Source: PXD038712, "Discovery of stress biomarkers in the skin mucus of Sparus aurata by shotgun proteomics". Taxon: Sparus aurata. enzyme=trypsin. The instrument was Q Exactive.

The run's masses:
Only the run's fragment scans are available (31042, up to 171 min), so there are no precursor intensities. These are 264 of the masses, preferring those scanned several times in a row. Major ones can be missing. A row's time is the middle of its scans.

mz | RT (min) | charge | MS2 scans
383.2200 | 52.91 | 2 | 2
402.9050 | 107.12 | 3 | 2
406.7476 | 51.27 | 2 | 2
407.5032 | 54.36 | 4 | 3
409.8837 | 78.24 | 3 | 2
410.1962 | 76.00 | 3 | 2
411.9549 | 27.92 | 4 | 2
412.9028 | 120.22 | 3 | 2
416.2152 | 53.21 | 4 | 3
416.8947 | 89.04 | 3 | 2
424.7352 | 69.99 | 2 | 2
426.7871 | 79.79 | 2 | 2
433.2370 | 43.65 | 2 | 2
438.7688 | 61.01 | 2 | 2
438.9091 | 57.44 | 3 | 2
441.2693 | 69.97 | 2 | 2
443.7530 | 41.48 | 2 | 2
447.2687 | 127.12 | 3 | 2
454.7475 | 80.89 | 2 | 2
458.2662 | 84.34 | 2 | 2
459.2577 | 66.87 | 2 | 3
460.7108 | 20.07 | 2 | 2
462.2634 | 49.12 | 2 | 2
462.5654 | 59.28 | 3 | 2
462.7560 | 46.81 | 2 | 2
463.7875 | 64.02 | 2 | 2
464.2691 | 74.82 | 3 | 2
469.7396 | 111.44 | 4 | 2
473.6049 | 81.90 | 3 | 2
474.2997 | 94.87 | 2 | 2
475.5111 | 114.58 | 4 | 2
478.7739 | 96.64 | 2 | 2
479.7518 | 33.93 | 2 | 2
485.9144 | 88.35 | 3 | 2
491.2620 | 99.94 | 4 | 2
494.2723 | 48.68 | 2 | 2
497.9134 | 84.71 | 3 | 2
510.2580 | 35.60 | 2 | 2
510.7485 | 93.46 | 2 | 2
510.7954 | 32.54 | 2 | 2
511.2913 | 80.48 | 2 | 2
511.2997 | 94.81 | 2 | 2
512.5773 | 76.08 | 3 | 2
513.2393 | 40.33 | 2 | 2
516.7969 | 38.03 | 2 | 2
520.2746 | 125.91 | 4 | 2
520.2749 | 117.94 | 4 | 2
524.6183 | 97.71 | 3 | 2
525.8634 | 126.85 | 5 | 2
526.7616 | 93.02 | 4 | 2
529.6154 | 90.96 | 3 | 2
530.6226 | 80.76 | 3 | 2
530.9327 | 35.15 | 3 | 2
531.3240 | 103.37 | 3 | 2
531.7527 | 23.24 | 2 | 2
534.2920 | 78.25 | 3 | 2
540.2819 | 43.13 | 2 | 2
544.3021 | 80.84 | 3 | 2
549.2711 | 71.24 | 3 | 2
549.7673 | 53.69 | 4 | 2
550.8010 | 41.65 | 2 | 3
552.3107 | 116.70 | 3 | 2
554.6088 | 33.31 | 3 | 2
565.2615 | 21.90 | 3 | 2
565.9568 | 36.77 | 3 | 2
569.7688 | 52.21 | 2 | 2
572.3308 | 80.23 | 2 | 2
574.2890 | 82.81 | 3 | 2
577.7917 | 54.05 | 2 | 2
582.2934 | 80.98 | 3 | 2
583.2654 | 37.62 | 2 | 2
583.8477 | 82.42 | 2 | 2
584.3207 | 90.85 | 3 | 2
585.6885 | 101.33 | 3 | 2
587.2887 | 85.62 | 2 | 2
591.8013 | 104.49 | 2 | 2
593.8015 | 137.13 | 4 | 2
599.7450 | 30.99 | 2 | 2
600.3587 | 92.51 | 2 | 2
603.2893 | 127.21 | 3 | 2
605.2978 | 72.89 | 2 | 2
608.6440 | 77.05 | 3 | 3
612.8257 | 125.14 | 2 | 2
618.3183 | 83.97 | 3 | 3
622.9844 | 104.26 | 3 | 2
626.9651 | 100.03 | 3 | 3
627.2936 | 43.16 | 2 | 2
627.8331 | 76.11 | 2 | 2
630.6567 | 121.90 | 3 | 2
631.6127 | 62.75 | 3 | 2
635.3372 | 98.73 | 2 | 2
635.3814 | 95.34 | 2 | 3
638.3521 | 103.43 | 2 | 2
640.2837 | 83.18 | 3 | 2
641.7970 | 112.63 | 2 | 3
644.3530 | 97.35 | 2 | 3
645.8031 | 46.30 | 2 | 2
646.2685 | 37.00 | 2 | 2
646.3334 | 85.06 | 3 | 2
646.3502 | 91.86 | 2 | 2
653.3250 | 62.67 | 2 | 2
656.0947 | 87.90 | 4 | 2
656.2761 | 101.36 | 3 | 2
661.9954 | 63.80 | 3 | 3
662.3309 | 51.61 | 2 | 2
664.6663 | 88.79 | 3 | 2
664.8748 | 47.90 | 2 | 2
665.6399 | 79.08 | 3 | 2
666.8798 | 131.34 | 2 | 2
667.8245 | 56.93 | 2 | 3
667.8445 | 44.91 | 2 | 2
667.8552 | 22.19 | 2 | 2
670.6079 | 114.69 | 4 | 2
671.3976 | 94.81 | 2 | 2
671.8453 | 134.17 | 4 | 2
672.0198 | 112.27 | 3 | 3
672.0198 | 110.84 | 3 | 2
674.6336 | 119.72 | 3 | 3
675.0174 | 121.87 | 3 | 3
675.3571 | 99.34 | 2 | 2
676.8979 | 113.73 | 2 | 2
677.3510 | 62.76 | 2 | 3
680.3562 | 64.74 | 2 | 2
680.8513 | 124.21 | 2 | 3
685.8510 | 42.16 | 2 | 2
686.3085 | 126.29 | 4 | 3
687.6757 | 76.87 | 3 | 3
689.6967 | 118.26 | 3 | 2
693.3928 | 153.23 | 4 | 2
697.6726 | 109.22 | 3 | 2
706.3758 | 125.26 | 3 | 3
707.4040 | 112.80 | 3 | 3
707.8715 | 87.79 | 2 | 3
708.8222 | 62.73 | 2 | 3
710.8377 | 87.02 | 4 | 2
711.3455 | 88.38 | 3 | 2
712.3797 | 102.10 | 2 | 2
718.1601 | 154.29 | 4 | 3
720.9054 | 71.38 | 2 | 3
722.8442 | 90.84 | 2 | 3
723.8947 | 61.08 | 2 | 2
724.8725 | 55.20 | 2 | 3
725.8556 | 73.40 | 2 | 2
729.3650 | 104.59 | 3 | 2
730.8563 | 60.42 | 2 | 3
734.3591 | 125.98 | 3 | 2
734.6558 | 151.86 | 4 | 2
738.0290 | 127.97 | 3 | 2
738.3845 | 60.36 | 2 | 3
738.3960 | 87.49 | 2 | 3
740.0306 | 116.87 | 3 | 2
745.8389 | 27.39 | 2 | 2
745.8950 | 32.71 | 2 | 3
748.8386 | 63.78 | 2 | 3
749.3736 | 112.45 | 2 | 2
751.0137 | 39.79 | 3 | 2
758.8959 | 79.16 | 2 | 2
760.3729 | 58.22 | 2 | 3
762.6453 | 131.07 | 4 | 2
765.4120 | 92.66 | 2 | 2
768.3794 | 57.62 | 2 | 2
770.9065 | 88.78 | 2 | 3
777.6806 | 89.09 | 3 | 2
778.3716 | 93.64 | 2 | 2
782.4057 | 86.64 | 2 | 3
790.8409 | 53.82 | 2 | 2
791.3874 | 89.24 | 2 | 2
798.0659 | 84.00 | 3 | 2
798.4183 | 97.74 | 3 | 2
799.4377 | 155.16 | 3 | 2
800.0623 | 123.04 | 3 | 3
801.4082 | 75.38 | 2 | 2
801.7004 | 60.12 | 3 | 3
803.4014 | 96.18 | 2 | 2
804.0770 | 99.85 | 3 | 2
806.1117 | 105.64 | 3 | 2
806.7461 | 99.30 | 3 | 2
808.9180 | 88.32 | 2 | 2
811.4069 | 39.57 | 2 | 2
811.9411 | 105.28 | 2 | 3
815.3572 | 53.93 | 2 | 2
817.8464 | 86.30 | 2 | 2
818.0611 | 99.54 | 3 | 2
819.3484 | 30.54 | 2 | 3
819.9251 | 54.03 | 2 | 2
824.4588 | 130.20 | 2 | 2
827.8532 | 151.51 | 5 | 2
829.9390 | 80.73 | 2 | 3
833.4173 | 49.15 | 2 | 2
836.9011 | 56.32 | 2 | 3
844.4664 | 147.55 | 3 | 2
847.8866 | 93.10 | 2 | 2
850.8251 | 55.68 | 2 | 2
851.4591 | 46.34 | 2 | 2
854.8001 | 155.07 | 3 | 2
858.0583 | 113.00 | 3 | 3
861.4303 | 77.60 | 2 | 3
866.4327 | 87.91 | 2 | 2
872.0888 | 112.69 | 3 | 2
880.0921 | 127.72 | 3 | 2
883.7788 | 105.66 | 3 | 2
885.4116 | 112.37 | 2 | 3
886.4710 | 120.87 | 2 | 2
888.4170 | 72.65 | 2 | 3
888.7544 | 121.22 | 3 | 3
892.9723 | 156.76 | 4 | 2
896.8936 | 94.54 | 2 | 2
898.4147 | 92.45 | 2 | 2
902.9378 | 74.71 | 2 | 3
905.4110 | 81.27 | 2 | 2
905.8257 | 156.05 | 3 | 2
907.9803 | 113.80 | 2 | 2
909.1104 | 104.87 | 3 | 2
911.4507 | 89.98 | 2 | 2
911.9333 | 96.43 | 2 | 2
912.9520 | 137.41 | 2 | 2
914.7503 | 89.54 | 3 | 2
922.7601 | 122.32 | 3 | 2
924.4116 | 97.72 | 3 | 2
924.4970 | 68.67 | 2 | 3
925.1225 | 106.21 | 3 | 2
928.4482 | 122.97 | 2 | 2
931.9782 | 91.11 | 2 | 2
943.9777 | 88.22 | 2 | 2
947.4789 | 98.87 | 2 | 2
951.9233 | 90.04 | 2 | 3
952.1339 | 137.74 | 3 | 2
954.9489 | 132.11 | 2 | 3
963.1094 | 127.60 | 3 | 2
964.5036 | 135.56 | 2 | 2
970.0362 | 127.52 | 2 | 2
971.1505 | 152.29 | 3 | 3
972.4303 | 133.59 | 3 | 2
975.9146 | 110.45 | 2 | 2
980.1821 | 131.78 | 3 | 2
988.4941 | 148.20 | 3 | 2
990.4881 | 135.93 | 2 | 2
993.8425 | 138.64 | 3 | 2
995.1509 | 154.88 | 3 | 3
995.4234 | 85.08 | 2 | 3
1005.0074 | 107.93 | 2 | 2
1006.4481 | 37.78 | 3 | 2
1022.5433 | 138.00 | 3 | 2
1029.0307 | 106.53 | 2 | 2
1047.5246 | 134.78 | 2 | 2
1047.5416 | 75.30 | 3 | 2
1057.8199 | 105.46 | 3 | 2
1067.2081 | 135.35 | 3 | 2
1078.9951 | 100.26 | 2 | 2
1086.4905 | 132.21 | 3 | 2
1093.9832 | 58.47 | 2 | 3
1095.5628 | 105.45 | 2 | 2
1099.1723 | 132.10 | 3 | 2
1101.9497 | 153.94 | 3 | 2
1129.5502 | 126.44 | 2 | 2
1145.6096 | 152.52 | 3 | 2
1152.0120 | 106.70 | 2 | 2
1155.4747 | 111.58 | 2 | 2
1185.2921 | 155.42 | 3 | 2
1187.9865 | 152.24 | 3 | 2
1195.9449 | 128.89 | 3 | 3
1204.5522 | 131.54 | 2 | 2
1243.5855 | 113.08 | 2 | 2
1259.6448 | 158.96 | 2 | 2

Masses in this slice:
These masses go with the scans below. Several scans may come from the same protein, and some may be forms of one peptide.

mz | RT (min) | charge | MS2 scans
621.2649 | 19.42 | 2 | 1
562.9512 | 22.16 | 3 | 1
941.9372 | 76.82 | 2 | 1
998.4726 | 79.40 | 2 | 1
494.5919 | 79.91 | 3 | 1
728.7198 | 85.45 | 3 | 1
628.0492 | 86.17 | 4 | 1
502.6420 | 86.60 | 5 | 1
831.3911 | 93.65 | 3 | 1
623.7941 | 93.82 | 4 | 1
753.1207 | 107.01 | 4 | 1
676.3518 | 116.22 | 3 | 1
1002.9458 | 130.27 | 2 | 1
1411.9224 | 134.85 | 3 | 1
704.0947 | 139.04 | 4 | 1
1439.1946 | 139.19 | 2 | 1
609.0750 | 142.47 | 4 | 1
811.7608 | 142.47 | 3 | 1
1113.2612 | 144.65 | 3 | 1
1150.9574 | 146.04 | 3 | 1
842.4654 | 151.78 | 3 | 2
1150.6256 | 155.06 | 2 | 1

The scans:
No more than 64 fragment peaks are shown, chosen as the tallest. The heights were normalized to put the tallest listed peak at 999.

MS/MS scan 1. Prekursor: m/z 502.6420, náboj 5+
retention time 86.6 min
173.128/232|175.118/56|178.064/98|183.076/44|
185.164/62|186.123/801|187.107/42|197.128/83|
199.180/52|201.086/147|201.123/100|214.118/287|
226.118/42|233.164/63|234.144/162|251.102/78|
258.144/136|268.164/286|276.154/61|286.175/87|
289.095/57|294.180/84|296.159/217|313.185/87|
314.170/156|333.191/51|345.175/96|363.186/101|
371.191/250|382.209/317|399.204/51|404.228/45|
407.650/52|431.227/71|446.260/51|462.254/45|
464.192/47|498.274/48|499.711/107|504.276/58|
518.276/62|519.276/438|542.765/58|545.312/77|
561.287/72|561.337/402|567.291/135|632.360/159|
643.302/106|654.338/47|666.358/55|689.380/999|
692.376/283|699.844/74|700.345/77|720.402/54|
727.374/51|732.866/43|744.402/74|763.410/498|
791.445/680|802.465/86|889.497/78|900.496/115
Best hit: C[Carbamidomethyl]QEMGAHLAILSNKEEHDAVEK
Confidence in the match: very likely, 90%
Protein: C-type lectin domain containing 1 (cldc1, A0A671YLQ2)
Peaks accounted for: 276.154 = y2; 446.260 = y4; 561.287 = y5; 542.765 = y9²⁺; 643.302 = y11²⁺; 699.844 = y12²⁺; 654.338 = y18³⁺; 289.095 = b2; 407.650 = b7²⁺; 464.192 = b8²⁺; 499.711 = b9²⁺; 258.144 = y2-H2O; 700.345 = y12²⁺ isotope

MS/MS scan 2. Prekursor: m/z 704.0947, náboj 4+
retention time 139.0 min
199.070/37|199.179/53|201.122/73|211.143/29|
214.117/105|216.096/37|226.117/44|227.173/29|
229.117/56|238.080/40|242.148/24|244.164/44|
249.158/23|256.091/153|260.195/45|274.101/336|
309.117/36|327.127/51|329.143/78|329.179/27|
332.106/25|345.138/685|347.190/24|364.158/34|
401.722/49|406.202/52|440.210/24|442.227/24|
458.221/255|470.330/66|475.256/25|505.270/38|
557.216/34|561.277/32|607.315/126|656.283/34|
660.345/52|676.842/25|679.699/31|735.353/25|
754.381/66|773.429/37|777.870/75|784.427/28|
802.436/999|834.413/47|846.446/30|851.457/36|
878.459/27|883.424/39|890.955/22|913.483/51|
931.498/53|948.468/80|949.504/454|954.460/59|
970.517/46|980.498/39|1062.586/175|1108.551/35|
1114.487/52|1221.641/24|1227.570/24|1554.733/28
Best hit: LYFHVLGTPQSEDVLC[Carbamidomethyl]AEFPEHPK
Confidence in the match: very likely, 90%
Protein: Prolyl endopeptidase (PREP, A0A671WEK2)
Peaks accounted for: 244.164 = y2; 607.315 = y5; 754.381 = y6; 883.424 = y7; 954.460 = y8; 1114.487 = y9; 1227.570 = y10; 561.277 = b4; 660.345 = b5; 773.429 = b6; 931.498 = b8; 913.483 = b8-H2O; 735.353 = b13-H2O²⁺; 249.158 = a2

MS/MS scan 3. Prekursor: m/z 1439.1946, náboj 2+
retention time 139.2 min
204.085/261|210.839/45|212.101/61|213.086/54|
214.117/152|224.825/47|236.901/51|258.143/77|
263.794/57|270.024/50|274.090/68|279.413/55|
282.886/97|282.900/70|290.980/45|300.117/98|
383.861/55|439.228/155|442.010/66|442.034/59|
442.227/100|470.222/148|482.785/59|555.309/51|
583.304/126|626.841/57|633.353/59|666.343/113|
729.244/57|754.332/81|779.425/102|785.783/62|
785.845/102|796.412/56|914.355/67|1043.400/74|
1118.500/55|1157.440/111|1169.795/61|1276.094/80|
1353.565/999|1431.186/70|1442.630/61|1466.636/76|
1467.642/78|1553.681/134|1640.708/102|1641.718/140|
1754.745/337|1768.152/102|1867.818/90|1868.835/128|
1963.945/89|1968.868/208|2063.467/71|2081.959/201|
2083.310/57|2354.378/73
Best hit: VNIPDSGILTINSSLPVNEC[Carbamidomethyl]AEDYTR
Confidence in the match: near certain, 99%
Protein: 6-phosphogluconolactonase (PGLS, A0A671XR35)
Peaks accounted for: 439.228 = y3; 754.332 = y6; 914.355 = y7; 1043.400 = y8; 1157.440 = y9; 1353.565 = y11; 1466.636 = y12; 1553.681 = y13; 1640.708 = y14; 1754.745 = y15; 1867.818 = y16; 1968.868 = y17; 2081.959 = y18; 1276.094 = y23²⁺; 214.117 = b2; 796.412 = b8; 213.086 = int PD; 258.143 = int SGI; 300.117 = int PDS; 470.222 = int PDSGI; 583.304 = int PDSGIL; 1467.642 = y12 isotope; 1641.718 = y14 isotope; 1868.835 = y16 isotope

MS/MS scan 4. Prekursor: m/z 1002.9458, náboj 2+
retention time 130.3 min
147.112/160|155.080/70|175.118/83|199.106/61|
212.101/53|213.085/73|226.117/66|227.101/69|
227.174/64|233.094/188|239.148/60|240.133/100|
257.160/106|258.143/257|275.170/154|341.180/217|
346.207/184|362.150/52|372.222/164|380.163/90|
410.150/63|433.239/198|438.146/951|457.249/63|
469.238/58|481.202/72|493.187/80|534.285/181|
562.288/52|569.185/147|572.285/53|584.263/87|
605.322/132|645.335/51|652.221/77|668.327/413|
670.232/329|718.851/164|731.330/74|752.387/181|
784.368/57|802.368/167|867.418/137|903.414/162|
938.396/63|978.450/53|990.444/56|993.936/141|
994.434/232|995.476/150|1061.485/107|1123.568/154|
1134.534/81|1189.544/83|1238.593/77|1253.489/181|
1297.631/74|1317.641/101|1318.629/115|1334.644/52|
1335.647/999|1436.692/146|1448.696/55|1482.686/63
Best hit: C[Pyro-carbamidomethyl]FFMTPDKQDFATSAQK
Confidence in the match: likely, 70%
Protein: C-type lectin domain containing 1 (cldc1, A0A671YLQ2), if the peptide is right
Peaks accounted for: 147.112 = y1; 275.170 = y2; 346.207 = y3; 433.239 = y4; 534.285 = y5; 605.322 = y6; 752.387 = y7; 867.418 = y8; 995.476 = y9; 1123.568 = y10; 562.288 = y10²⁺; 1238.593 = y11; 1335.647 = y12; 668.327 = y12²⁺; 1436.692 = y13; 718.851 = y13²⁺; 784.368 = y14²⁺; 438.146 = b3; 569.185 = b4; 670.232 = b5; 1253.489 = b10; 257.160 = y2-H2O; 258.143 = y2-NH3; 978.450 = y9-NH3; 1317.641 = y12-H2O; 1318.629 = y12-NH3; 652.221 = b5-H2O; 410.150 = a3; 993.936 = p-H2O²⁺; 994.434 = p-NH3²⁺; 199.106 = int TP; 213.085 = int PD; 233.094 = int MT; 341.180 = int PDK; 362.150 = int FMT-H2O; 380.163 = int FMT; 469.238 = int PDKQ; 584.263 = int PDKQD; 731.330 = int PDKQDF

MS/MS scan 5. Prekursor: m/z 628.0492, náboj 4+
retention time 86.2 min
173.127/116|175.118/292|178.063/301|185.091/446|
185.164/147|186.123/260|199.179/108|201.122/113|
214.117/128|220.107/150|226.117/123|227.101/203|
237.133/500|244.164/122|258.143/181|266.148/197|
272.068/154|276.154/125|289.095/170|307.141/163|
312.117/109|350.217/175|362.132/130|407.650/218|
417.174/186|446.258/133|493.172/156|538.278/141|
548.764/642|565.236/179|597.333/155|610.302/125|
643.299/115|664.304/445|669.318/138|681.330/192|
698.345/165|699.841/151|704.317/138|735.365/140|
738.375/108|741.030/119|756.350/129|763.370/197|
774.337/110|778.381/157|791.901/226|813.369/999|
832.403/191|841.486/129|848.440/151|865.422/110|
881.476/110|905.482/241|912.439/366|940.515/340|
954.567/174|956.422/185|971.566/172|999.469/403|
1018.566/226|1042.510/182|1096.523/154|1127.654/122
Same neutral mass as scan 1, at another charge and at about the same time. Recurring here: that scan's b2, b7²⁺, y2, y4, y11²⁺ and y12²⁺.
Best hit: C[Carbamidomethyl]QEMGAHLAILSNKEEHDAVEK
Confidence in the match: very likely, 90%
Protein: C-type lectin domain containing 1 (cldc1, A0A671YLQ2)
Peaks accounted for: 276.154 = y2; 446.258 = y4; 698.345 = y6; 956.422 = y8; 643.299 = y11²⁺; 699.841 = y12²⁺; 791.901 = y14²⁺; 848.440 = y15²⁺; 741.030 = y20³⁺; 289.095 = b2; 407.650 = b7²⁺; 258.143 = y2-H2O; 272.068 = b2-NH3; 704.317 = b13-H2O²⁺

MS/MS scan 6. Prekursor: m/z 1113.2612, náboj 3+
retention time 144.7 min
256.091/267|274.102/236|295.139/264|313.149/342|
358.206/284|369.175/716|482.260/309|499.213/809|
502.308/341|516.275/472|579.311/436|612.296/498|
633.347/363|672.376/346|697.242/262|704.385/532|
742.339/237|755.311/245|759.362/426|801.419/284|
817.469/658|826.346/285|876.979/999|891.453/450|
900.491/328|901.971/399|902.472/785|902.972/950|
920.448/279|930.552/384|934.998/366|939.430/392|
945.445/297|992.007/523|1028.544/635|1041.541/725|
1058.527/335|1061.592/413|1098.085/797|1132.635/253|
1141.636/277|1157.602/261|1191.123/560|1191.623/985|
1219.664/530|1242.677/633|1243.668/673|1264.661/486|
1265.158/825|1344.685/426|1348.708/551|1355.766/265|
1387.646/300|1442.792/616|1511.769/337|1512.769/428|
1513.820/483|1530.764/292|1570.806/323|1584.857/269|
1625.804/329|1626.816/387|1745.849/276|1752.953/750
Best hit: VVPTNGELFWLVDDPAAASLTIQVERPGSGAK
Confidence in the match: very likely, 90%
Protein: 6-phosphogluconolactonase (PGLS, A0A671XR35)
Peaks accounted for: 516.275 = y6; 672.376 = y7; 801.419 = y8; 900.491 = y9; 1028.544 = y10; 1141.636 = y11; 1242.677 = y12; 1355.766 = y13; 1442.792 = y14; 1513.820 = y15; 1584.857 = y16; 1752.953 = y18; 876.979 = y18²⁺; 992.007 = y20²⁺; 1041.541 = y21²⁺; 1098.085 = y22²⁺; 1191.123 = y23²⁺; 1264.661 = y24²⁺; 1512.769 = y29-H2O²⁺; 295.139 = int PTN-H2O; 313.149 = int PTN; 499.213 = int PTNGE; 612.296 = int PTNGEL; 1191.623 = y23²⁺ isotope; 1265.158 = y24²⁺ isotope

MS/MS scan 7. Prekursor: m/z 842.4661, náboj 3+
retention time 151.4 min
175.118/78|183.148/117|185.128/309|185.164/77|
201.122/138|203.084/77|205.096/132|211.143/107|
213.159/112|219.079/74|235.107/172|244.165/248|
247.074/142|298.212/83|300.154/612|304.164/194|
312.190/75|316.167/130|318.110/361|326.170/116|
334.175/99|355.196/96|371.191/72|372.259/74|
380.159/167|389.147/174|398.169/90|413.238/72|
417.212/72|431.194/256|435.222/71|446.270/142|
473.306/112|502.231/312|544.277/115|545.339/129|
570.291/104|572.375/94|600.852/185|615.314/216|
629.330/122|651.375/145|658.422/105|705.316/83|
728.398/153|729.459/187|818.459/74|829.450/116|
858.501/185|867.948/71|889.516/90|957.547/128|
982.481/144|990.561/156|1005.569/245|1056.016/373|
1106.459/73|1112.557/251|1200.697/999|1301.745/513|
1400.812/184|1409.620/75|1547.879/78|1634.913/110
Best hit: ALDMALLYSFVTPLTSMVVTKPK
Confidence in the match: near certain, 99%
Protein: Inter-alpha-trypsin inhibitor heavy chain H3 (ITIH3, A0A671VC43)
Peaks accounted for: 244.165 = y2; 372.259 = y3; 473.306 = y4; 572.375 = y5; 889.516 = y8; 990.561 = y9; 1200.697 = y11; 600.852 = y11²⁺; 1301.745 = y12; 651.375 = y12²⁺; 1400.812 = y13; 1547.879 = y14; 1634.913 = y15; 185.128 = b2; 300.154 = b3; 431.194 = b4; 502.231 = b5; 615.314 = b6; 728.398 = b7; 183.148 = int PL-CO; 201.122 = int VT; 203.084 = int MA; 211.143 = int PL; 219.079 = int SM; 235.107 = int SF; 247.074 = int DM; 298.212 = int ALL; 312.190 = int TPL; 316.167 = int MAL; 318.110 = int DMA; 334.175 = int SFV; 380.159 = int YSF-H2O; 398.169 = int YSF; 413.238 = int TPLT; 417.212 = int SMVV; 435.222 = int SFVT; 629.330 = int PLTSMV

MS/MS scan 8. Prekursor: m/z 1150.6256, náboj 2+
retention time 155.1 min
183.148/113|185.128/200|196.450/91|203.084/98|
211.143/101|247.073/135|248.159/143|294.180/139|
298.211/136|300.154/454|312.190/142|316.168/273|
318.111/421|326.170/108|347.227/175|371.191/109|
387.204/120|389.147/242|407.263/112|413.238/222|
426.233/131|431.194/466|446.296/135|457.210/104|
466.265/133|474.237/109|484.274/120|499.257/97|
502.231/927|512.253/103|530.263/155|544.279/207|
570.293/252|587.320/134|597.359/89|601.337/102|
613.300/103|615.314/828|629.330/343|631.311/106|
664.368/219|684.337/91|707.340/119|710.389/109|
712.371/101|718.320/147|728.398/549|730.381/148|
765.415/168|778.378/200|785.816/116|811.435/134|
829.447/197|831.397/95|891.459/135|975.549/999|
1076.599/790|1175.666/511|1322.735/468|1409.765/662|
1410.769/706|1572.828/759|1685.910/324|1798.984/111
Compared with scan 7, this peptide measures about 225.14 Da lighter. Shared peaks include that scan's b2, b3, b4, b5, b6 and b7. Moved by the same mass: that scan's y4 to 248.159 (y2 here), y5 to 347.227 (y3 here), y8 to 664.368 (y6 here), y9 to 765.415 (y7 here), y11 to 975.549 (y9 here).
Best hit: ALDMALLYSFVTPLTSMVVTK
Confidence in the match: near certain, 99%
Protein: Inter-alpha-trypsin inhibitor heavy chain H3 (ITIH3, A0A671VC43)
Peaks accounted for: 248.159 = y2; 347.227 = y3; 446.296 = y4; 664.368 = y6; 765.415 = y7; 975.549 = y9; 1076.599 = y10; 1175.666 = y11; 1322.735 = y12; 1409.765 = y13; 1572.828 = y14; 1685.910 = y15; 1798.984 = y16; 185.128 = b2; 300.154 = b3; 431.194 = b4; 502.231 = b5; 615.314 = b6; 728.398 = b7; 891.459 = b8; 710.389 = b7-H2O; 474.237 = a5; 587.320 = a6; 183.148 = int PL-CO; 203.084 = int MA; 211.143 = int PL; 247.073 = int DM; 294.180 = int TPL-H2O; 298.211 = int ALL; 312.190 = int TPL; 316.168 = int MAL; 318.111 = int DMA; 413.238 = int TPLT; 530.263 = int PLTSM; 629.330 = int PLTSMV; 1410.769 = y13 isotope

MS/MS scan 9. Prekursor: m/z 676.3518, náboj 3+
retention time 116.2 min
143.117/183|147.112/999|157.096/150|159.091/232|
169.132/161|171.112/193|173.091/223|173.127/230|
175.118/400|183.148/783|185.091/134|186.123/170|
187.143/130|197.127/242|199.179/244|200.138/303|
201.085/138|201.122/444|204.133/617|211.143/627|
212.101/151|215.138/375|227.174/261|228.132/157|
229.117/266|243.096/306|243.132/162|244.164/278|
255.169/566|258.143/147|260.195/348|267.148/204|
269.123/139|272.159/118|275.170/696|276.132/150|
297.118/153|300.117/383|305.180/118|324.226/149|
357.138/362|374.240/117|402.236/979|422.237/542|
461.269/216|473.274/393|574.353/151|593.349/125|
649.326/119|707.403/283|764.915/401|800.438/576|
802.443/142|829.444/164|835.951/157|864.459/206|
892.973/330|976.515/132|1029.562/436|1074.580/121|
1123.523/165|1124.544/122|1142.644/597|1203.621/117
Best hit: [Acetyl]-AEGGAADLDTQRGEVAALLK
Confidence in the match: near certain, 99%
Protein: Ubiquitin carboxyl-terminal hydrolase 15 (USP15, A0A671TSP2)
Peaks accounted for: 147.112 = y1; 260.195 = y2; 187.143 = y3²⁺; 593.349 = y11²⁺; 707.403 = y13²⁺; 764.915 = y14²⁺; 800.438 = y15²⁺; 835.951 = y16²⁺; 864.459 = y17²⁺; 892.973 = y18²⁺; 243.096 = b2; 300.117 = b3; 357.138 = b4

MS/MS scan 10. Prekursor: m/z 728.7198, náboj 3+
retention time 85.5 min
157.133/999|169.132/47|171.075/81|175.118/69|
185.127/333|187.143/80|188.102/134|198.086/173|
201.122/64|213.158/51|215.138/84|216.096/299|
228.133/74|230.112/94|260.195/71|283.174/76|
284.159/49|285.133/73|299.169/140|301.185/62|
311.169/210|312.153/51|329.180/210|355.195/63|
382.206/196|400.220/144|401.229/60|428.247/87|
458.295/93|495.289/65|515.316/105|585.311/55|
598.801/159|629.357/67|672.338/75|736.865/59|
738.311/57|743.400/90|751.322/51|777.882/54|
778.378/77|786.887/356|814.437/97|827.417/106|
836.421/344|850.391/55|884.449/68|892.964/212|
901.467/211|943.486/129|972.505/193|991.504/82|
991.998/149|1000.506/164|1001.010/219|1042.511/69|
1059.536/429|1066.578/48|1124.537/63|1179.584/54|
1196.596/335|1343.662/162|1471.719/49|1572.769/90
Best hit: AINTLVTQFHSASANNGPTLK
Confidence in the match: near certain, 99%
Protein: S100/CaBP-9k-type calcium binding subdomain domain-containing protein (s100v2, A0A671UBC5)
Peaks accounted for: 260.195 = y2; 458.295 = y4; 515.316 = y5; 629.357 = y6; 743.400 = y7; 814.437 = y8; 901.467 = y9; 972.505 = y10; 1059.536 = y11; 1196.596 = y12; 598.801 = y12²⁺; 1343.662 = y13; 672.338 = y13²⁺; 1471.719 = y14; 1572.769 = y15; 786.887 = y15²⁺; 836.421 = y16²⁺; 892.964 = y17²⁺; 943.486 = y18²⁺; 1000.506 = y19²⁺; 185.127 = b2; 299.169 = b3; 400.220 = b4; 884.449 = y9-NH3; 1042.511 = y11-NH3; 777.882 = y15-H2O²⁺; 778.378 = y15-NH3²⁺; 827.417 = y16-H2O²⁺; 991.504 = y19-H2O²⁺; 991.998 = y19-NH3²⁺; 382.206 = b4-H2O; 495.289 = b5-H2O; 157.133 = a2; 187.143 = int TL-CO; 188.102 = int NT-CO; 198.086 = int NT-H2O; 201.122 = int VT; 213.158 = int LV; 215.138 = int TL; 216.096 = int NT; 228.133 = int IN; 230.112 = int TQ; 285.133 = int FH; 311.169 = int INT-H2O; 329.180 = int INT; 428.247 = int NTLV; 1001.010 = y19²⁺ isotope

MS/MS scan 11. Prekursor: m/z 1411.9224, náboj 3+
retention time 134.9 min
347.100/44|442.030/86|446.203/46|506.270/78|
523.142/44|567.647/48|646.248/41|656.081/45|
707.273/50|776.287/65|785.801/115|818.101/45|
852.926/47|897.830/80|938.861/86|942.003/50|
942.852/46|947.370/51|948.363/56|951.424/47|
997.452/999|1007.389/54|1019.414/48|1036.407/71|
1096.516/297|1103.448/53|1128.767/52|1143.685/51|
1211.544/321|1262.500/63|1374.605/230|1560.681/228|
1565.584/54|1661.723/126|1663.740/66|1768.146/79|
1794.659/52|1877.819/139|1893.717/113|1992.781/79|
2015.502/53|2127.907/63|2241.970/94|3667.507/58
Best hit: NEPDNHQSGGPEGEDC[Carbamidomethyl]AVVNSYSQ[Deamidated]TWYDVPC[Carbamidomethyl]SFAYPR
Confidence in the match: likely, 80%
Could also be: NEPDNHQSGGPEGEDC[Carbamidomethyl]AVVN[Deamidated]SYSQTWYDVPC[Carbamidomethyl]SFAYPR [long shot, 5%]
The site of the modification is ambiguous.
Protein: C-type lectin domain containing 1 (cldc1, A0A671YLQ2)
Peaks accounted for (first sequence): 506.270 = y4; 997.452 = y8; 1096.516 = y9; 1211.544 = y10; 1374.605 = y11; 1560.681 = y12; 1661.723 = y13; 1877.819 = y15; 2127.907 = y17; 2241.970 = y18; 707.273 = b6; 1036.407 = b10; 1262.500 = b12; 1794.659 = b17; 897.830 = b17²⁺; 1893.717 = b18; 947.370 = b18²⁺; 1992.781 = b19; 938.861 = b18-NH3²⁺; 347.100 = int DC[Carbamidomethyl]A

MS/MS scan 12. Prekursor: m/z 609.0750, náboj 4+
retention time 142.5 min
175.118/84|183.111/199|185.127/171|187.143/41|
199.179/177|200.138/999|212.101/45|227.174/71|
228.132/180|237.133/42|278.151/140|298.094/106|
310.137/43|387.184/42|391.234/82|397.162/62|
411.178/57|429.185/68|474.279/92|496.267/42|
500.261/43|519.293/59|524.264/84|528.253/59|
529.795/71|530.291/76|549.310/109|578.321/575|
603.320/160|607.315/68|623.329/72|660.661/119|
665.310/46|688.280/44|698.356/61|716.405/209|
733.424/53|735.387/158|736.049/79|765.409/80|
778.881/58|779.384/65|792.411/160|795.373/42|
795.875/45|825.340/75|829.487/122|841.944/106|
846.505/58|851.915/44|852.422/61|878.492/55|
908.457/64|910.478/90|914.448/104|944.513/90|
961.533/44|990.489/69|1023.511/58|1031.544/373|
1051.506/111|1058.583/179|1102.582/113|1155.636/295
Best hit: NILIC[Carbamidomethyl]HVSGFHPPDITIQLMK
Confidence in the match: near certain, 99%
Protein: Beta-2-microglobulin (LOC115595308, A0A671TNM3)
Peaks accounted for: 278.151 = y2; 391.234 = y3; 519.293 = y4; 733.424 = y6; 846.505 = y7; 961.533 = y8; 1058.583 = y9; 529.795 = y9²⁺; 1155.636 = y10; 578.321 = y10²⁺; 792.411 = y14²⁺; 841.944 = y15²⁺; 910.478 = y16²⁺; 607.315 = y16³⁺; 990.489 = y17²⁺; 660.661 = y17³⁺; 698.356 = y18³⁺; 736.049 = y19³⁺; 228.132 = b2; 829.487 = y7-NH3; 944.513 = y8-NH3; 200.138 = a2; 199.179 = int IL-CO; 227.174 = int IL; 237.133 = int HV; 298.094 = int C[Carbamidomethyl]H; 310.137 = int PPD; 397.162 = int C[Carbamidomethyl]HV; 411.178 = int IC[Carbamidomethyl]H; 429.185 = int SGFH; 524.264 = int LIC[Carbamidomethyl]H

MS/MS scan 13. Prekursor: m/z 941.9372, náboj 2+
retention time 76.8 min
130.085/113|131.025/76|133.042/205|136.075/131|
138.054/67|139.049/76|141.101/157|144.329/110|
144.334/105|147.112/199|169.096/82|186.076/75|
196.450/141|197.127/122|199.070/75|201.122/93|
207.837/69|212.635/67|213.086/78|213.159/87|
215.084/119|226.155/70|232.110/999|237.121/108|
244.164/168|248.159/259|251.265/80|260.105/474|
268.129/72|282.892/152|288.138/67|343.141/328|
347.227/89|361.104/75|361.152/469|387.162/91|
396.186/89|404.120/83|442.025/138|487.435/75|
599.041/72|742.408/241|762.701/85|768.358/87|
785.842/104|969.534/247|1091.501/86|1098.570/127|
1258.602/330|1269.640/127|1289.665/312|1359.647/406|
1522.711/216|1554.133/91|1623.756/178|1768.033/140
Best hit: QMTNMSNLSGSRMNSPK
Confidence in the match: long shot, 25%
Protein: Voltage-dependent T-type calcium channel subunit alpha-1H (LOC115575059, A0A671YLL5), if the peptide is right
Peaks accounted for: 147.112 = y1; 244.164 = y2; 1522.711 = y14; 1623.756 = y15; 260.105 = b2; 361.152 = b3; 130.085 = y1-NH3; 226.155 = y2-H2O; 343.141 = b3-H2O; 232.110 = a2

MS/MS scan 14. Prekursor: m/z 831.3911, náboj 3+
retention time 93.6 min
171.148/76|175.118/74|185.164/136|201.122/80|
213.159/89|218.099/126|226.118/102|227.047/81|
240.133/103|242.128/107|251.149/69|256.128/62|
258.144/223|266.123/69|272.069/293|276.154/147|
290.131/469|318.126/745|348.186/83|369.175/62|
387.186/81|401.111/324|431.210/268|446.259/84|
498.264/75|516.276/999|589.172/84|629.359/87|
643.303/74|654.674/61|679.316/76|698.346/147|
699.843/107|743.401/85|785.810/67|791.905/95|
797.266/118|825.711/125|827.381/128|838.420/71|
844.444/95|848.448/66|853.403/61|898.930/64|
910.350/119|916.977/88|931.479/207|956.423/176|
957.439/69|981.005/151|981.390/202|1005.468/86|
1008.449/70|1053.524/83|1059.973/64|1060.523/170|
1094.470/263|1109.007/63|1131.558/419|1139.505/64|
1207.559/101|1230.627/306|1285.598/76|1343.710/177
Relative to scan 5, the neutral mass is about 17.02 Da lighter. Recurring here: that scan's y2, y4, y6, y8, y11²⁺, y12²⁺, y14²⁺ and y15²⁺.
Best hit: C[Carbamidomethyl]Q[Ammonia-loss]EMGAHLAILSNKEEHDAVEK
Confidence in the match: likely, 75%
Protein: C-type lectin domain containing 1 (cldc1, A0A671YLQ2), if the peptide is right
Peaks accounted for: 276.154 = y2; 446.259 = y4; 698.346 = y6; 827.381 = y7; 956.423 = y8; 1285.598 = y11; 643.303 = y11²⁺; 699.843 = y12²⁺; 791.905 = y14²⁺; 848.448 = y15²⁺; 916.977 = y16²⁺; 981.005 = y18²⁺; 272.069 = b2; 401.111 = b3; 589.172 = b5; 797.266 = b7; 910.350 = b8; 981.390 = b9; 1094.470 = b10; 1207.559 = b11; 1109.007 = b20²⁺; 258.144 = y2-H2O; 957.439 = b17-H2O²⁺; 825.711 = p-NH3³⁺; 266.123 = int GAH; 369.175 = int KEE-H2O; 387.186 = int KEE

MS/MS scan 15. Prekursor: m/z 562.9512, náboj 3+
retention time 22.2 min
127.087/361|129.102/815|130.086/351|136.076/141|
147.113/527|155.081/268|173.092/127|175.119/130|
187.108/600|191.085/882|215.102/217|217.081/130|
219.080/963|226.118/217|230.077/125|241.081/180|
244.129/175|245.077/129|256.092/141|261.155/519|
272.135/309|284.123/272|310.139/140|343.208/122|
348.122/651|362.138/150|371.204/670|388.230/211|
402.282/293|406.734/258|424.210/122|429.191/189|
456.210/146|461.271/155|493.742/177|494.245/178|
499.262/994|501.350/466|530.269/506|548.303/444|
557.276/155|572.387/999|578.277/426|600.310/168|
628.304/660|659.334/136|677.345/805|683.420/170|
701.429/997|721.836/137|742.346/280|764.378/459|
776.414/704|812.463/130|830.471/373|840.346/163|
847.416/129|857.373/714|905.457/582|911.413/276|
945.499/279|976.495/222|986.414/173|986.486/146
Best hit: RDVQENDEEAVRVK
Confidence in the match: near certain, 99%
Protein: Proteasome 26S subunit, non-ATPase 11b (PSMD11, A0A671XNT5)
Peaks accounted for: 147.113 = y1; 402.282 = y3; 501.350 = y4; 572.387 = y5; 701.429 = y6; 830.471 = y7; 945.499 = y8; 530.269 = y9²⁺; 272.135 = b2; 371.204 = b3; 499.262 = b4; 628.304 = b5; 742.346 = b6; 857.373 = b7; 429.191 = b7²⁺; 986.414 = b8; 129.102 = y1-H2O; 130.086 = y1-NH3; 683.420 = y6-H2O; 812.463 = y7-H2O; 406.734 = y7-H2O²⁺; 840.346 = b7-NH3; 343.208 = a3; 600.310 = a5; 557.276 = p-NH3³⁺; 187.108 = int DV-CO; 215.102 = int DV; 217.081 = int DE-CO; 230.077 = int ND; 245.077 = int DE
Another precursor seems to contribute: M[Oxidation]AEVESSINK (2+), giving 219.080 = b2; 261.155 = y2; 348.122 = b3; 461.271 = y4; 548.303 = y5; 677.345 = y6; 776.414 = y7; 905.457 = y8; 976.495 = y9

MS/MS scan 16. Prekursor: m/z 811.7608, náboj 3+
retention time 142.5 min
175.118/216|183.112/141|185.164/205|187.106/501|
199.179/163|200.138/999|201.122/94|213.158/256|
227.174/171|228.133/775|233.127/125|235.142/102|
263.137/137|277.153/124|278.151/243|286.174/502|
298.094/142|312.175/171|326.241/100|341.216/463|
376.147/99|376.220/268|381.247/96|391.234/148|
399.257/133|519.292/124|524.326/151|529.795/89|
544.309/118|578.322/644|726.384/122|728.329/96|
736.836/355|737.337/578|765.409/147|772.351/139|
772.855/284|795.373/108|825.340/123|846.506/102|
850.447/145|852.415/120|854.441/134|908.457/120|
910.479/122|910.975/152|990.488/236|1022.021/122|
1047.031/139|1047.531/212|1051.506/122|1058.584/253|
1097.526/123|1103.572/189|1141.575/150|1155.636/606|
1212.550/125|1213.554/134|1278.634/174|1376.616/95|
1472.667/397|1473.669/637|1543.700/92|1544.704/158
Same neutral mass as scan 12, at another charge and at about the same time. The peaks in common include scan 12's y4, y7, y9, y9²⁺, y10, y10²⁺, y16²⁺ and y17²⁺.
Best hit: NILIC[Carbamidomethyl]HVSGFHPPDITIQLMK
Confidence in the match: near certain, 99%
Protein: Beta-2-microglobulin (LOC115595308, A0A671TNM3)
Peaks accounted for: 278.151 = y2; 391.234 = y3; 519.292 = y4; 846.506 = y7; 1058.584 = y9; 529.795 = y9²⁺; 1155.636 = y10; 578.322 = y10²⁺; 910.479 = y16²⁺; 990.488 = y17²⁺; 1047.031 = y18²⁺; 1103.572 = y19²⁺; 228.133 = b2; 341.216 = b3; 850.447 = b7; 1141.575 = b10; 1278.634 = b11; 1022.021 = b18²⁺; 200.138 = a2; 910.975 = y16²⁺ isotope; 1047.531 = y18²⁺ isotope

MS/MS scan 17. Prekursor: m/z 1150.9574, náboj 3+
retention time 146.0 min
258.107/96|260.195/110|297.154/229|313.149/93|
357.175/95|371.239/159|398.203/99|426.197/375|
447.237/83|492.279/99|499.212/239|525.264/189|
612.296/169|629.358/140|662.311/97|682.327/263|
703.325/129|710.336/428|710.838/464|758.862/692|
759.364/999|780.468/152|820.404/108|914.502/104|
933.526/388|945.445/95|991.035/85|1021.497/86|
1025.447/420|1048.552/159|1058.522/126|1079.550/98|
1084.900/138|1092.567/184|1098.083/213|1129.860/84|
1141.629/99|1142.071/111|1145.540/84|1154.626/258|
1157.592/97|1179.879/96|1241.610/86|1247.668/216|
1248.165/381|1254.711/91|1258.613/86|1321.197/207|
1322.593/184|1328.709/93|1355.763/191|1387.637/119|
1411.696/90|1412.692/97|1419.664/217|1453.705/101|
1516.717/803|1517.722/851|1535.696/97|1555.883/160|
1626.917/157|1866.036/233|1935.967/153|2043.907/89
Relative to scan 6, this peptide measures about 113.09 Da heavier. Shifted by that mass: scan 6's y6 to 629.358 (y7 here), y8 to 914.502 (y9 here), y10 to 1141.629 (y11 here), y11 to 1254.711 (y12 here), y14 to 1555.883 (y15 here).
Best hit: VVPTNGELFWLVDDPAAASLTIQVERPGSGAKL
Confidence in the match: very likely, 90%
Protein: 6-phosphogluconolactonase (PGLS, A0A671XR35)
Peaks accounted for: 260.195 = y2; 629.358 = y7; 914.502 = y9; 1141.629 = y11; 1254.711 = y12; 1555.883 = y15; 1626.917 = y16; 1866.036 = y19; 933.526 = y19²⁺; 991.035 = y20²⁺; 1048.552 = y21²⁺; 1098.083 = y22²⁺; 1154.626 = y23²⁺; 1247.668 = y24²⁺; 1321.197 = y25²⁺; 1084.900 = y31³⁺; 313.149 = int PTN; 357.175 = int QVE; 398.203 = int PAAAS; 447.237 = int LFW; 499.212 = int PTNGE; 612.296 = int PTNGEL; 1248.165 = y24²⁺ isotope

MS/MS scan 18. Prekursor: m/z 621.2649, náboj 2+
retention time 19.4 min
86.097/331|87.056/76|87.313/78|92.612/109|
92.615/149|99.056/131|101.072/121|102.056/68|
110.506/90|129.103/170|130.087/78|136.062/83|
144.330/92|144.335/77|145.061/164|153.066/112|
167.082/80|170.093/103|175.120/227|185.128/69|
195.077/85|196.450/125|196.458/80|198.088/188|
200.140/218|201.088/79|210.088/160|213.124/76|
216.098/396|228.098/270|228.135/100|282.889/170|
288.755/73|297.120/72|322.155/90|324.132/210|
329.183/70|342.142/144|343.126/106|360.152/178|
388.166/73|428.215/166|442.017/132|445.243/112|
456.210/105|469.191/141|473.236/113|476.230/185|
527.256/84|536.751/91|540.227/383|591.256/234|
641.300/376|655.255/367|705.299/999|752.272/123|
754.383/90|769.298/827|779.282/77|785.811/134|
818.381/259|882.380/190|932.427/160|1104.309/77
Best hit: GSTNINDAM[Oxidation]M[Oxidation]R
Confidence in the match: near certain, 99%
Protein: Inter-alpha-trypsin inhibitor heavy chain H3 (ITIH3, A0A671VC43)
Peaks accounted for: 175.120 = y1; 322.155 = y2; 469.191 = y3; 540.227 = y4; 655.255 = y5; 769.298 = y6; 882.380 = y7; 145.061 = b2; 360.152 = b4; 473.236 = b5; 476.230 = y4-CH4SO; 591.256 = y5-CH4SO; 705.299 = y6-CH4SO; 752.272 = y6-NH3; 818.381 = y7-CH4SO; 932.427 = y8-CH4SO; 228.098 = b3-H2O; 342.142 = b4-H2O; 343.126 = b4-NH3; 456.210 = b5-NH3; 445.243 = a5; 329.183 = int TNI; 86.097 = L/I immonium; 87.056 = N immonium

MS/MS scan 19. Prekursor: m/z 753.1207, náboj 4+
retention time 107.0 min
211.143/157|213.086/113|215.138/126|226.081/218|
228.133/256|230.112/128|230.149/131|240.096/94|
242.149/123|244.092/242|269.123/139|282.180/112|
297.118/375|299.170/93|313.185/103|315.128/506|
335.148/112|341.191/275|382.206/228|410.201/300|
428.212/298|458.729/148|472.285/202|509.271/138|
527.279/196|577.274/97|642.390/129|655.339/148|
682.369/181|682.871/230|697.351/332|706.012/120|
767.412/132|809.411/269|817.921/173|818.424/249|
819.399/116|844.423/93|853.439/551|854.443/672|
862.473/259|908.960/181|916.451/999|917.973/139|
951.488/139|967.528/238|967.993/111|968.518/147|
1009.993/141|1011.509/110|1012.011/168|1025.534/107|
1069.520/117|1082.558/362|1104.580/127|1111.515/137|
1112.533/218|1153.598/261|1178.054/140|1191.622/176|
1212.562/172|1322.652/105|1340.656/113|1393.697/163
Best hit: ENALVQMSDSTQAQLAMSHLSGQQLHGK
Confidence in the match: near certain, 99%
Protein: Polypyrimidine tract-binding protein 1 (PTBP1, A0A671UKX6)
Peaks accounted for: 341.191 = y3; 767.412 = y7; 854.443 = y8; 967.528 = y9; 1104.580 = y10; 1191.622 = y11; 1322.652 = y12; 1393.697 = y13; 697.351 = y13²⁺; 817.921 = y15²⁺; 853.439 = y16²⁺; 967.993 = y18²⁺; 1011.509 = y19²⁺; 1112.533 = y21²⁺; 1178.054 = y22²⁺; 244.092 = b2; 315.128 = b3; 428.212 = b4; 527.279 = b5; 655.339 = b6; 809.411 = y15-NH3²⁺; 908.960 = y17-NH3²⁺; 226.081 = b2-H2O; 297.118 = b3-H2O; 410.201 = b4-H2O; 509.271 = b5-H2O; 228.133 = int VQ; 230.112 = int TQ; 242.149 = int QL; 299.170 = int NAL; 313.185 = int AQL; 818.424 = y15²⁺ isotope; 1012.011 = y19²⁺ isotope

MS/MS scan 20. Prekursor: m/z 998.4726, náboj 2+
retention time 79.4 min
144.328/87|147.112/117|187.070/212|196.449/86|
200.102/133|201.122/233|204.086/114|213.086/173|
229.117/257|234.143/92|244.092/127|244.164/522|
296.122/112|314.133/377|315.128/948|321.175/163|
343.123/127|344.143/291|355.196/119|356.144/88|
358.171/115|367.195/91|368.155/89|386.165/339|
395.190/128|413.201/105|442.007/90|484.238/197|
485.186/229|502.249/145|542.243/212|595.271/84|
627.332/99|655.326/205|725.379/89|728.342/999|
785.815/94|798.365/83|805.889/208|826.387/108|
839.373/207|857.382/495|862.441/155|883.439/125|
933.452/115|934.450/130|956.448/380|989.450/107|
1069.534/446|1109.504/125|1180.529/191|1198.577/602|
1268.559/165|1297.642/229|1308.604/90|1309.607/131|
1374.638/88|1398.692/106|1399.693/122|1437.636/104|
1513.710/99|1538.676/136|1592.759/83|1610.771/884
Best hit: ADQAPDTVELVEPEEEPK
Confidence in the match: near certain, 99%
Protein: Alpha-adducin (ADD1, A0A671VZS0)
Peaks accounted for: 147.112 = y1; 244.164 = y2; 502.249 = y4; 728.342 = y6; 857.382 = y7; 956.448 = y8; 1069.534 = y9; 1198.577 = y10; 1297.642 = y11; 1398.692 = y12; 1513.710 = y13; 1610.771 = y14; 805.889 = y14²⁺; 187.070 = b2; 315.128 = b3; 386.165 = b4; 798.365 = b8; 355.196 = y3-H2O; 484.238 = y4-H2O; 839.373 = y7-H2O; 1592.759 = y14-H2O; 368.155 = b4-H2O; 358.171 = a4; 200.102 = int QA; 201.122 = int TV; 213.086 = int PD; 229.117 = int VE; 244.092 = int DQ; 296.122 = int PDT-H2O; 314.133 = int PDT; 356.144 = int EPE; 413.201 = int PDTV; 485.186 = int EPEE; 542.243 = int PDTVE; 655.326 = int PDTVEL; 1399.693 = y12 isotope

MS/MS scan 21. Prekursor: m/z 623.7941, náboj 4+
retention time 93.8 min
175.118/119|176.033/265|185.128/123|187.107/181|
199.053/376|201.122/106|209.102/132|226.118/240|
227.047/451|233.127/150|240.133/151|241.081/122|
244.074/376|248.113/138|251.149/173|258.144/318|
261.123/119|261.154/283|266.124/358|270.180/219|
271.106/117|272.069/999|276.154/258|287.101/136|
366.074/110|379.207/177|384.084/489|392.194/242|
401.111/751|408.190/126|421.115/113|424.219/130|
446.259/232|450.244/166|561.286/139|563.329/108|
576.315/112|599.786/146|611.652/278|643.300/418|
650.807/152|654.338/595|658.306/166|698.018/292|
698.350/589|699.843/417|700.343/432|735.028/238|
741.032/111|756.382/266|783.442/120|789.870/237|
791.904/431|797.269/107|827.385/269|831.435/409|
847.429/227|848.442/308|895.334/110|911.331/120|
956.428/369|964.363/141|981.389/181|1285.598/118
Against scan 5, the neutral mass is about 17.02 Da lighter. Recurring here: that scan's y4, y6, y8, y11²⁺, y12²⁺, y14²⁺, y15²⁺ and y20³⁺. Moved by the same mass: scan 5's b2 to 272.069.
Best hit: C[Carbamidomethyl]Q[Ammonia-loss]EMGAHLAILSNKEEHDAVEK
Confidence in the match: very likely, 90%
Protein: C-type lectin domain containing 1 (cldc1, A0A671YLQ2)
Peaks accounted for: 276.154 = y2; 446.259 = y4; 561.286 = y5; 698.350 = y6; 827.385 = y7; 956.428 = y8; 599.786 = y10²⁺; 1285.598 = y11; 643.300 = y11²⁺; 699.843 = y12²⁺; 756.382 = y13²⁺; 791.904 = y14²⁺; 848.442 = y15²⁺; 611.652 = y16³⁺; 654.338 = y18³⁺; 698.018 = y19³⁺; 741.032 = y20³⁺; 272.069 = b2; 401.111 = b3; 797.269 = b7; 981.389 = b9; 258.144 = y2-H2O; 384.084 = b3-NH3; 964.363 = b9-NH3; 244.074 = a2; 185.128 = int LA; 201.122 = int LS; 209.102 = int AH; 241.081 = int Q[Ammonia-loss]E; 251.149 = int HL; 266.124 = int GAH; 379.207 = int GAHL; 700.343 = y12²⁺ isotope

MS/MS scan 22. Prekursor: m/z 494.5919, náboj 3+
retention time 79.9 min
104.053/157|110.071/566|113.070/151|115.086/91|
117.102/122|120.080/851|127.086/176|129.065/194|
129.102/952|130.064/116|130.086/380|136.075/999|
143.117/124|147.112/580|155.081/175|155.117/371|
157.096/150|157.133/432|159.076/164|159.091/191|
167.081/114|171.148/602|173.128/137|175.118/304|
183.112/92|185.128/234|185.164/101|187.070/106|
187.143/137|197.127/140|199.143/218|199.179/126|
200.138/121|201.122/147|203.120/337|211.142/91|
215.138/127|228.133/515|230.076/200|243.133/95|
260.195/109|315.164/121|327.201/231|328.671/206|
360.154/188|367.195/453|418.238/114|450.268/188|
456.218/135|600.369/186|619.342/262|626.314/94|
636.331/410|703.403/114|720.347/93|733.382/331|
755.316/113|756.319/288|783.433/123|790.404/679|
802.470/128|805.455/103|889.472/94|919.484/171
Best hit: VQVYTTGPGEFGVK
Confidence in the match: near certain, 99%
Protein: Beta-2-microglobulin (LOC115595308, A0A671TNM3)
Peaks accounted for: 147.112 = y1; 450.268 = y4; 636.331 = y6; 733.382 = y7; 367.195 = y7²⁺; 790.404 = y8; 228.133 = b2; 327.201 = b3; 129.102 = y1-H2O; 130.086 = y1-NH3; 200.138 = a2; 120.080 = F immonium; 136.075 = Y immonium

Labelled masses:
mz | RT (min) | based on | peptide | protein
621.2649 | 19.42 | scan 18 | GSTNINDAM[Oxidation]M[Oxidation]R | ITIH3
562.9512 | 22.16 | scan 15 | RDVQENDEEAVRVK | PSMD11
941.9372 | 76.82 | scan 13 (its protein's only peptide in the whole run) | QMTNMSNLSGSRMNSPK (only a guess) | Voltage-dependent T-type calcium channel subunit alpha-1H (A0A671YLL5), if the peptide is right (rests on one peptide)
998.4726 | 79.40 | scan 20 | ADQAPDTVELVEPEEEPK | ADD1
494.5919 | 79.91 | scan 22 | VQVYTTGPGEFGVK | Beta-2-microglobulin (A0A671TNM3)
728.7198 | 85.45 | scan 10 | AINTLVTQFHSASANNGPTLK | s100v2
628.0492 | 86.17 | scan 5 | C[Carbamidomethyl]QEMGAHLAILSNKEEHDAVEK | cldc1
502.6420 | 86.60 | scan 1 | C[Carbamidomethyl]QEMGAHLAILSNKEEHDAVEK | cldc1
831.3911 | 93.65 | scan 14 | C[Carbamidomethyl]Q[Ammonia-loss]EMGAHLAILSNKEEHDAVEK (uncertain) | cldc1, if the peptide is right
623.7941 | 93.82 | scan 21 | C[Carbamidomethyl]Q[Ammonia-loss]EMGAHLAILSNKEEHDAVEK | cldc1
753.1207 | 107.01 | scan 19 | ENALVQMSDSTQAQLAMSHLSGQQLHGK | PTBP1
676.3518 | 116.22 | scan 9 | [Acetyl]-AEGGAADLDTQRGEVAALLK | USP15
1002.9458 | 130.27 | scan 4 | C[Pyro-carbamidomethyl]FFMTPDKQDFATSAQK (uncertain) | cldc1, if the peptide is right
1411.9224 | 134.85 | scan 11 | NEPDNHQSGGPEGEDC[Carbamidomethyl]AVVNSYSQ[Deamidated]TWYDVPC[Carbamidomethyl]SFAYPR (site uncertain) | cldc1
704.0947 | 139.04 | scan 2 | LYFHVLGTPQSEDVLC[Carbamidomethyl]AEFPEHPK | PREP
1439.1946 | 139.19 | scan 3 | VNIPDSGILTINSSLPVNEC[Carbamidomethyl]AEDYTR | PGLS
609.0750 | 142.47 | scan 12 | NILIC[Carbamidomethyl]HVSGFHPPDITIQLMK | Beta-2-microglobulin (A0A671TNM3)
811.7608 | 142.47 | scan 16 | NILIC[Carbamidomethyl]HVSGFHPPDITIQLMK | Beta-2-microglobulin (A0A671TNM3)
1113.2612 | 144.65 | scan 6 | VVPTNGELFWLVDDPAAASLTIQVERPGSGAK | PGLS
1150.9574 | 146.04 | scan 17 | VVPTNGELFWLVDDPAAASLTIQVERPGSGAKL | PGLS
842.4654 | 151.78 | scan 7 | ALDMALLYSFVTPLTSMVVTKPK | ITIH3
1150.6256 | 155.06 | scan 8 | ALDMALLYSFVTPLTSMVVTK | ITIH3

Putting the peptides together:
- Scans 1, 5, 11 and 21: 2 peptides of C-type lectin domain containing 1 (cldc1, A0A671YLQ2). These scans cover residues 112-133 and 176-212 of its 222 residues. Scans 4 and 14 may belong here too.
- Scans 3, 6 and 17: 3 peptides of 6-phosphogluconolactonase (PGLS, A0A671XR35). These scans cover residues 95-120 and 221-253 of its 253 residues.
- Scans 7, 8 and 18: 3 peptides of Inter-alpha-trypsin inhibitor heavy chain H3 (ITIH3, A0A671VC43). These scans cover residues 372-382 and 590-612 of its 886 residues.
- Scans 12, 16 and 22: 2 peptides of Beta-2-microglobulin (LOC115595308, A0A671TNM3). These scans cover residues 26-60 of its 116 residues.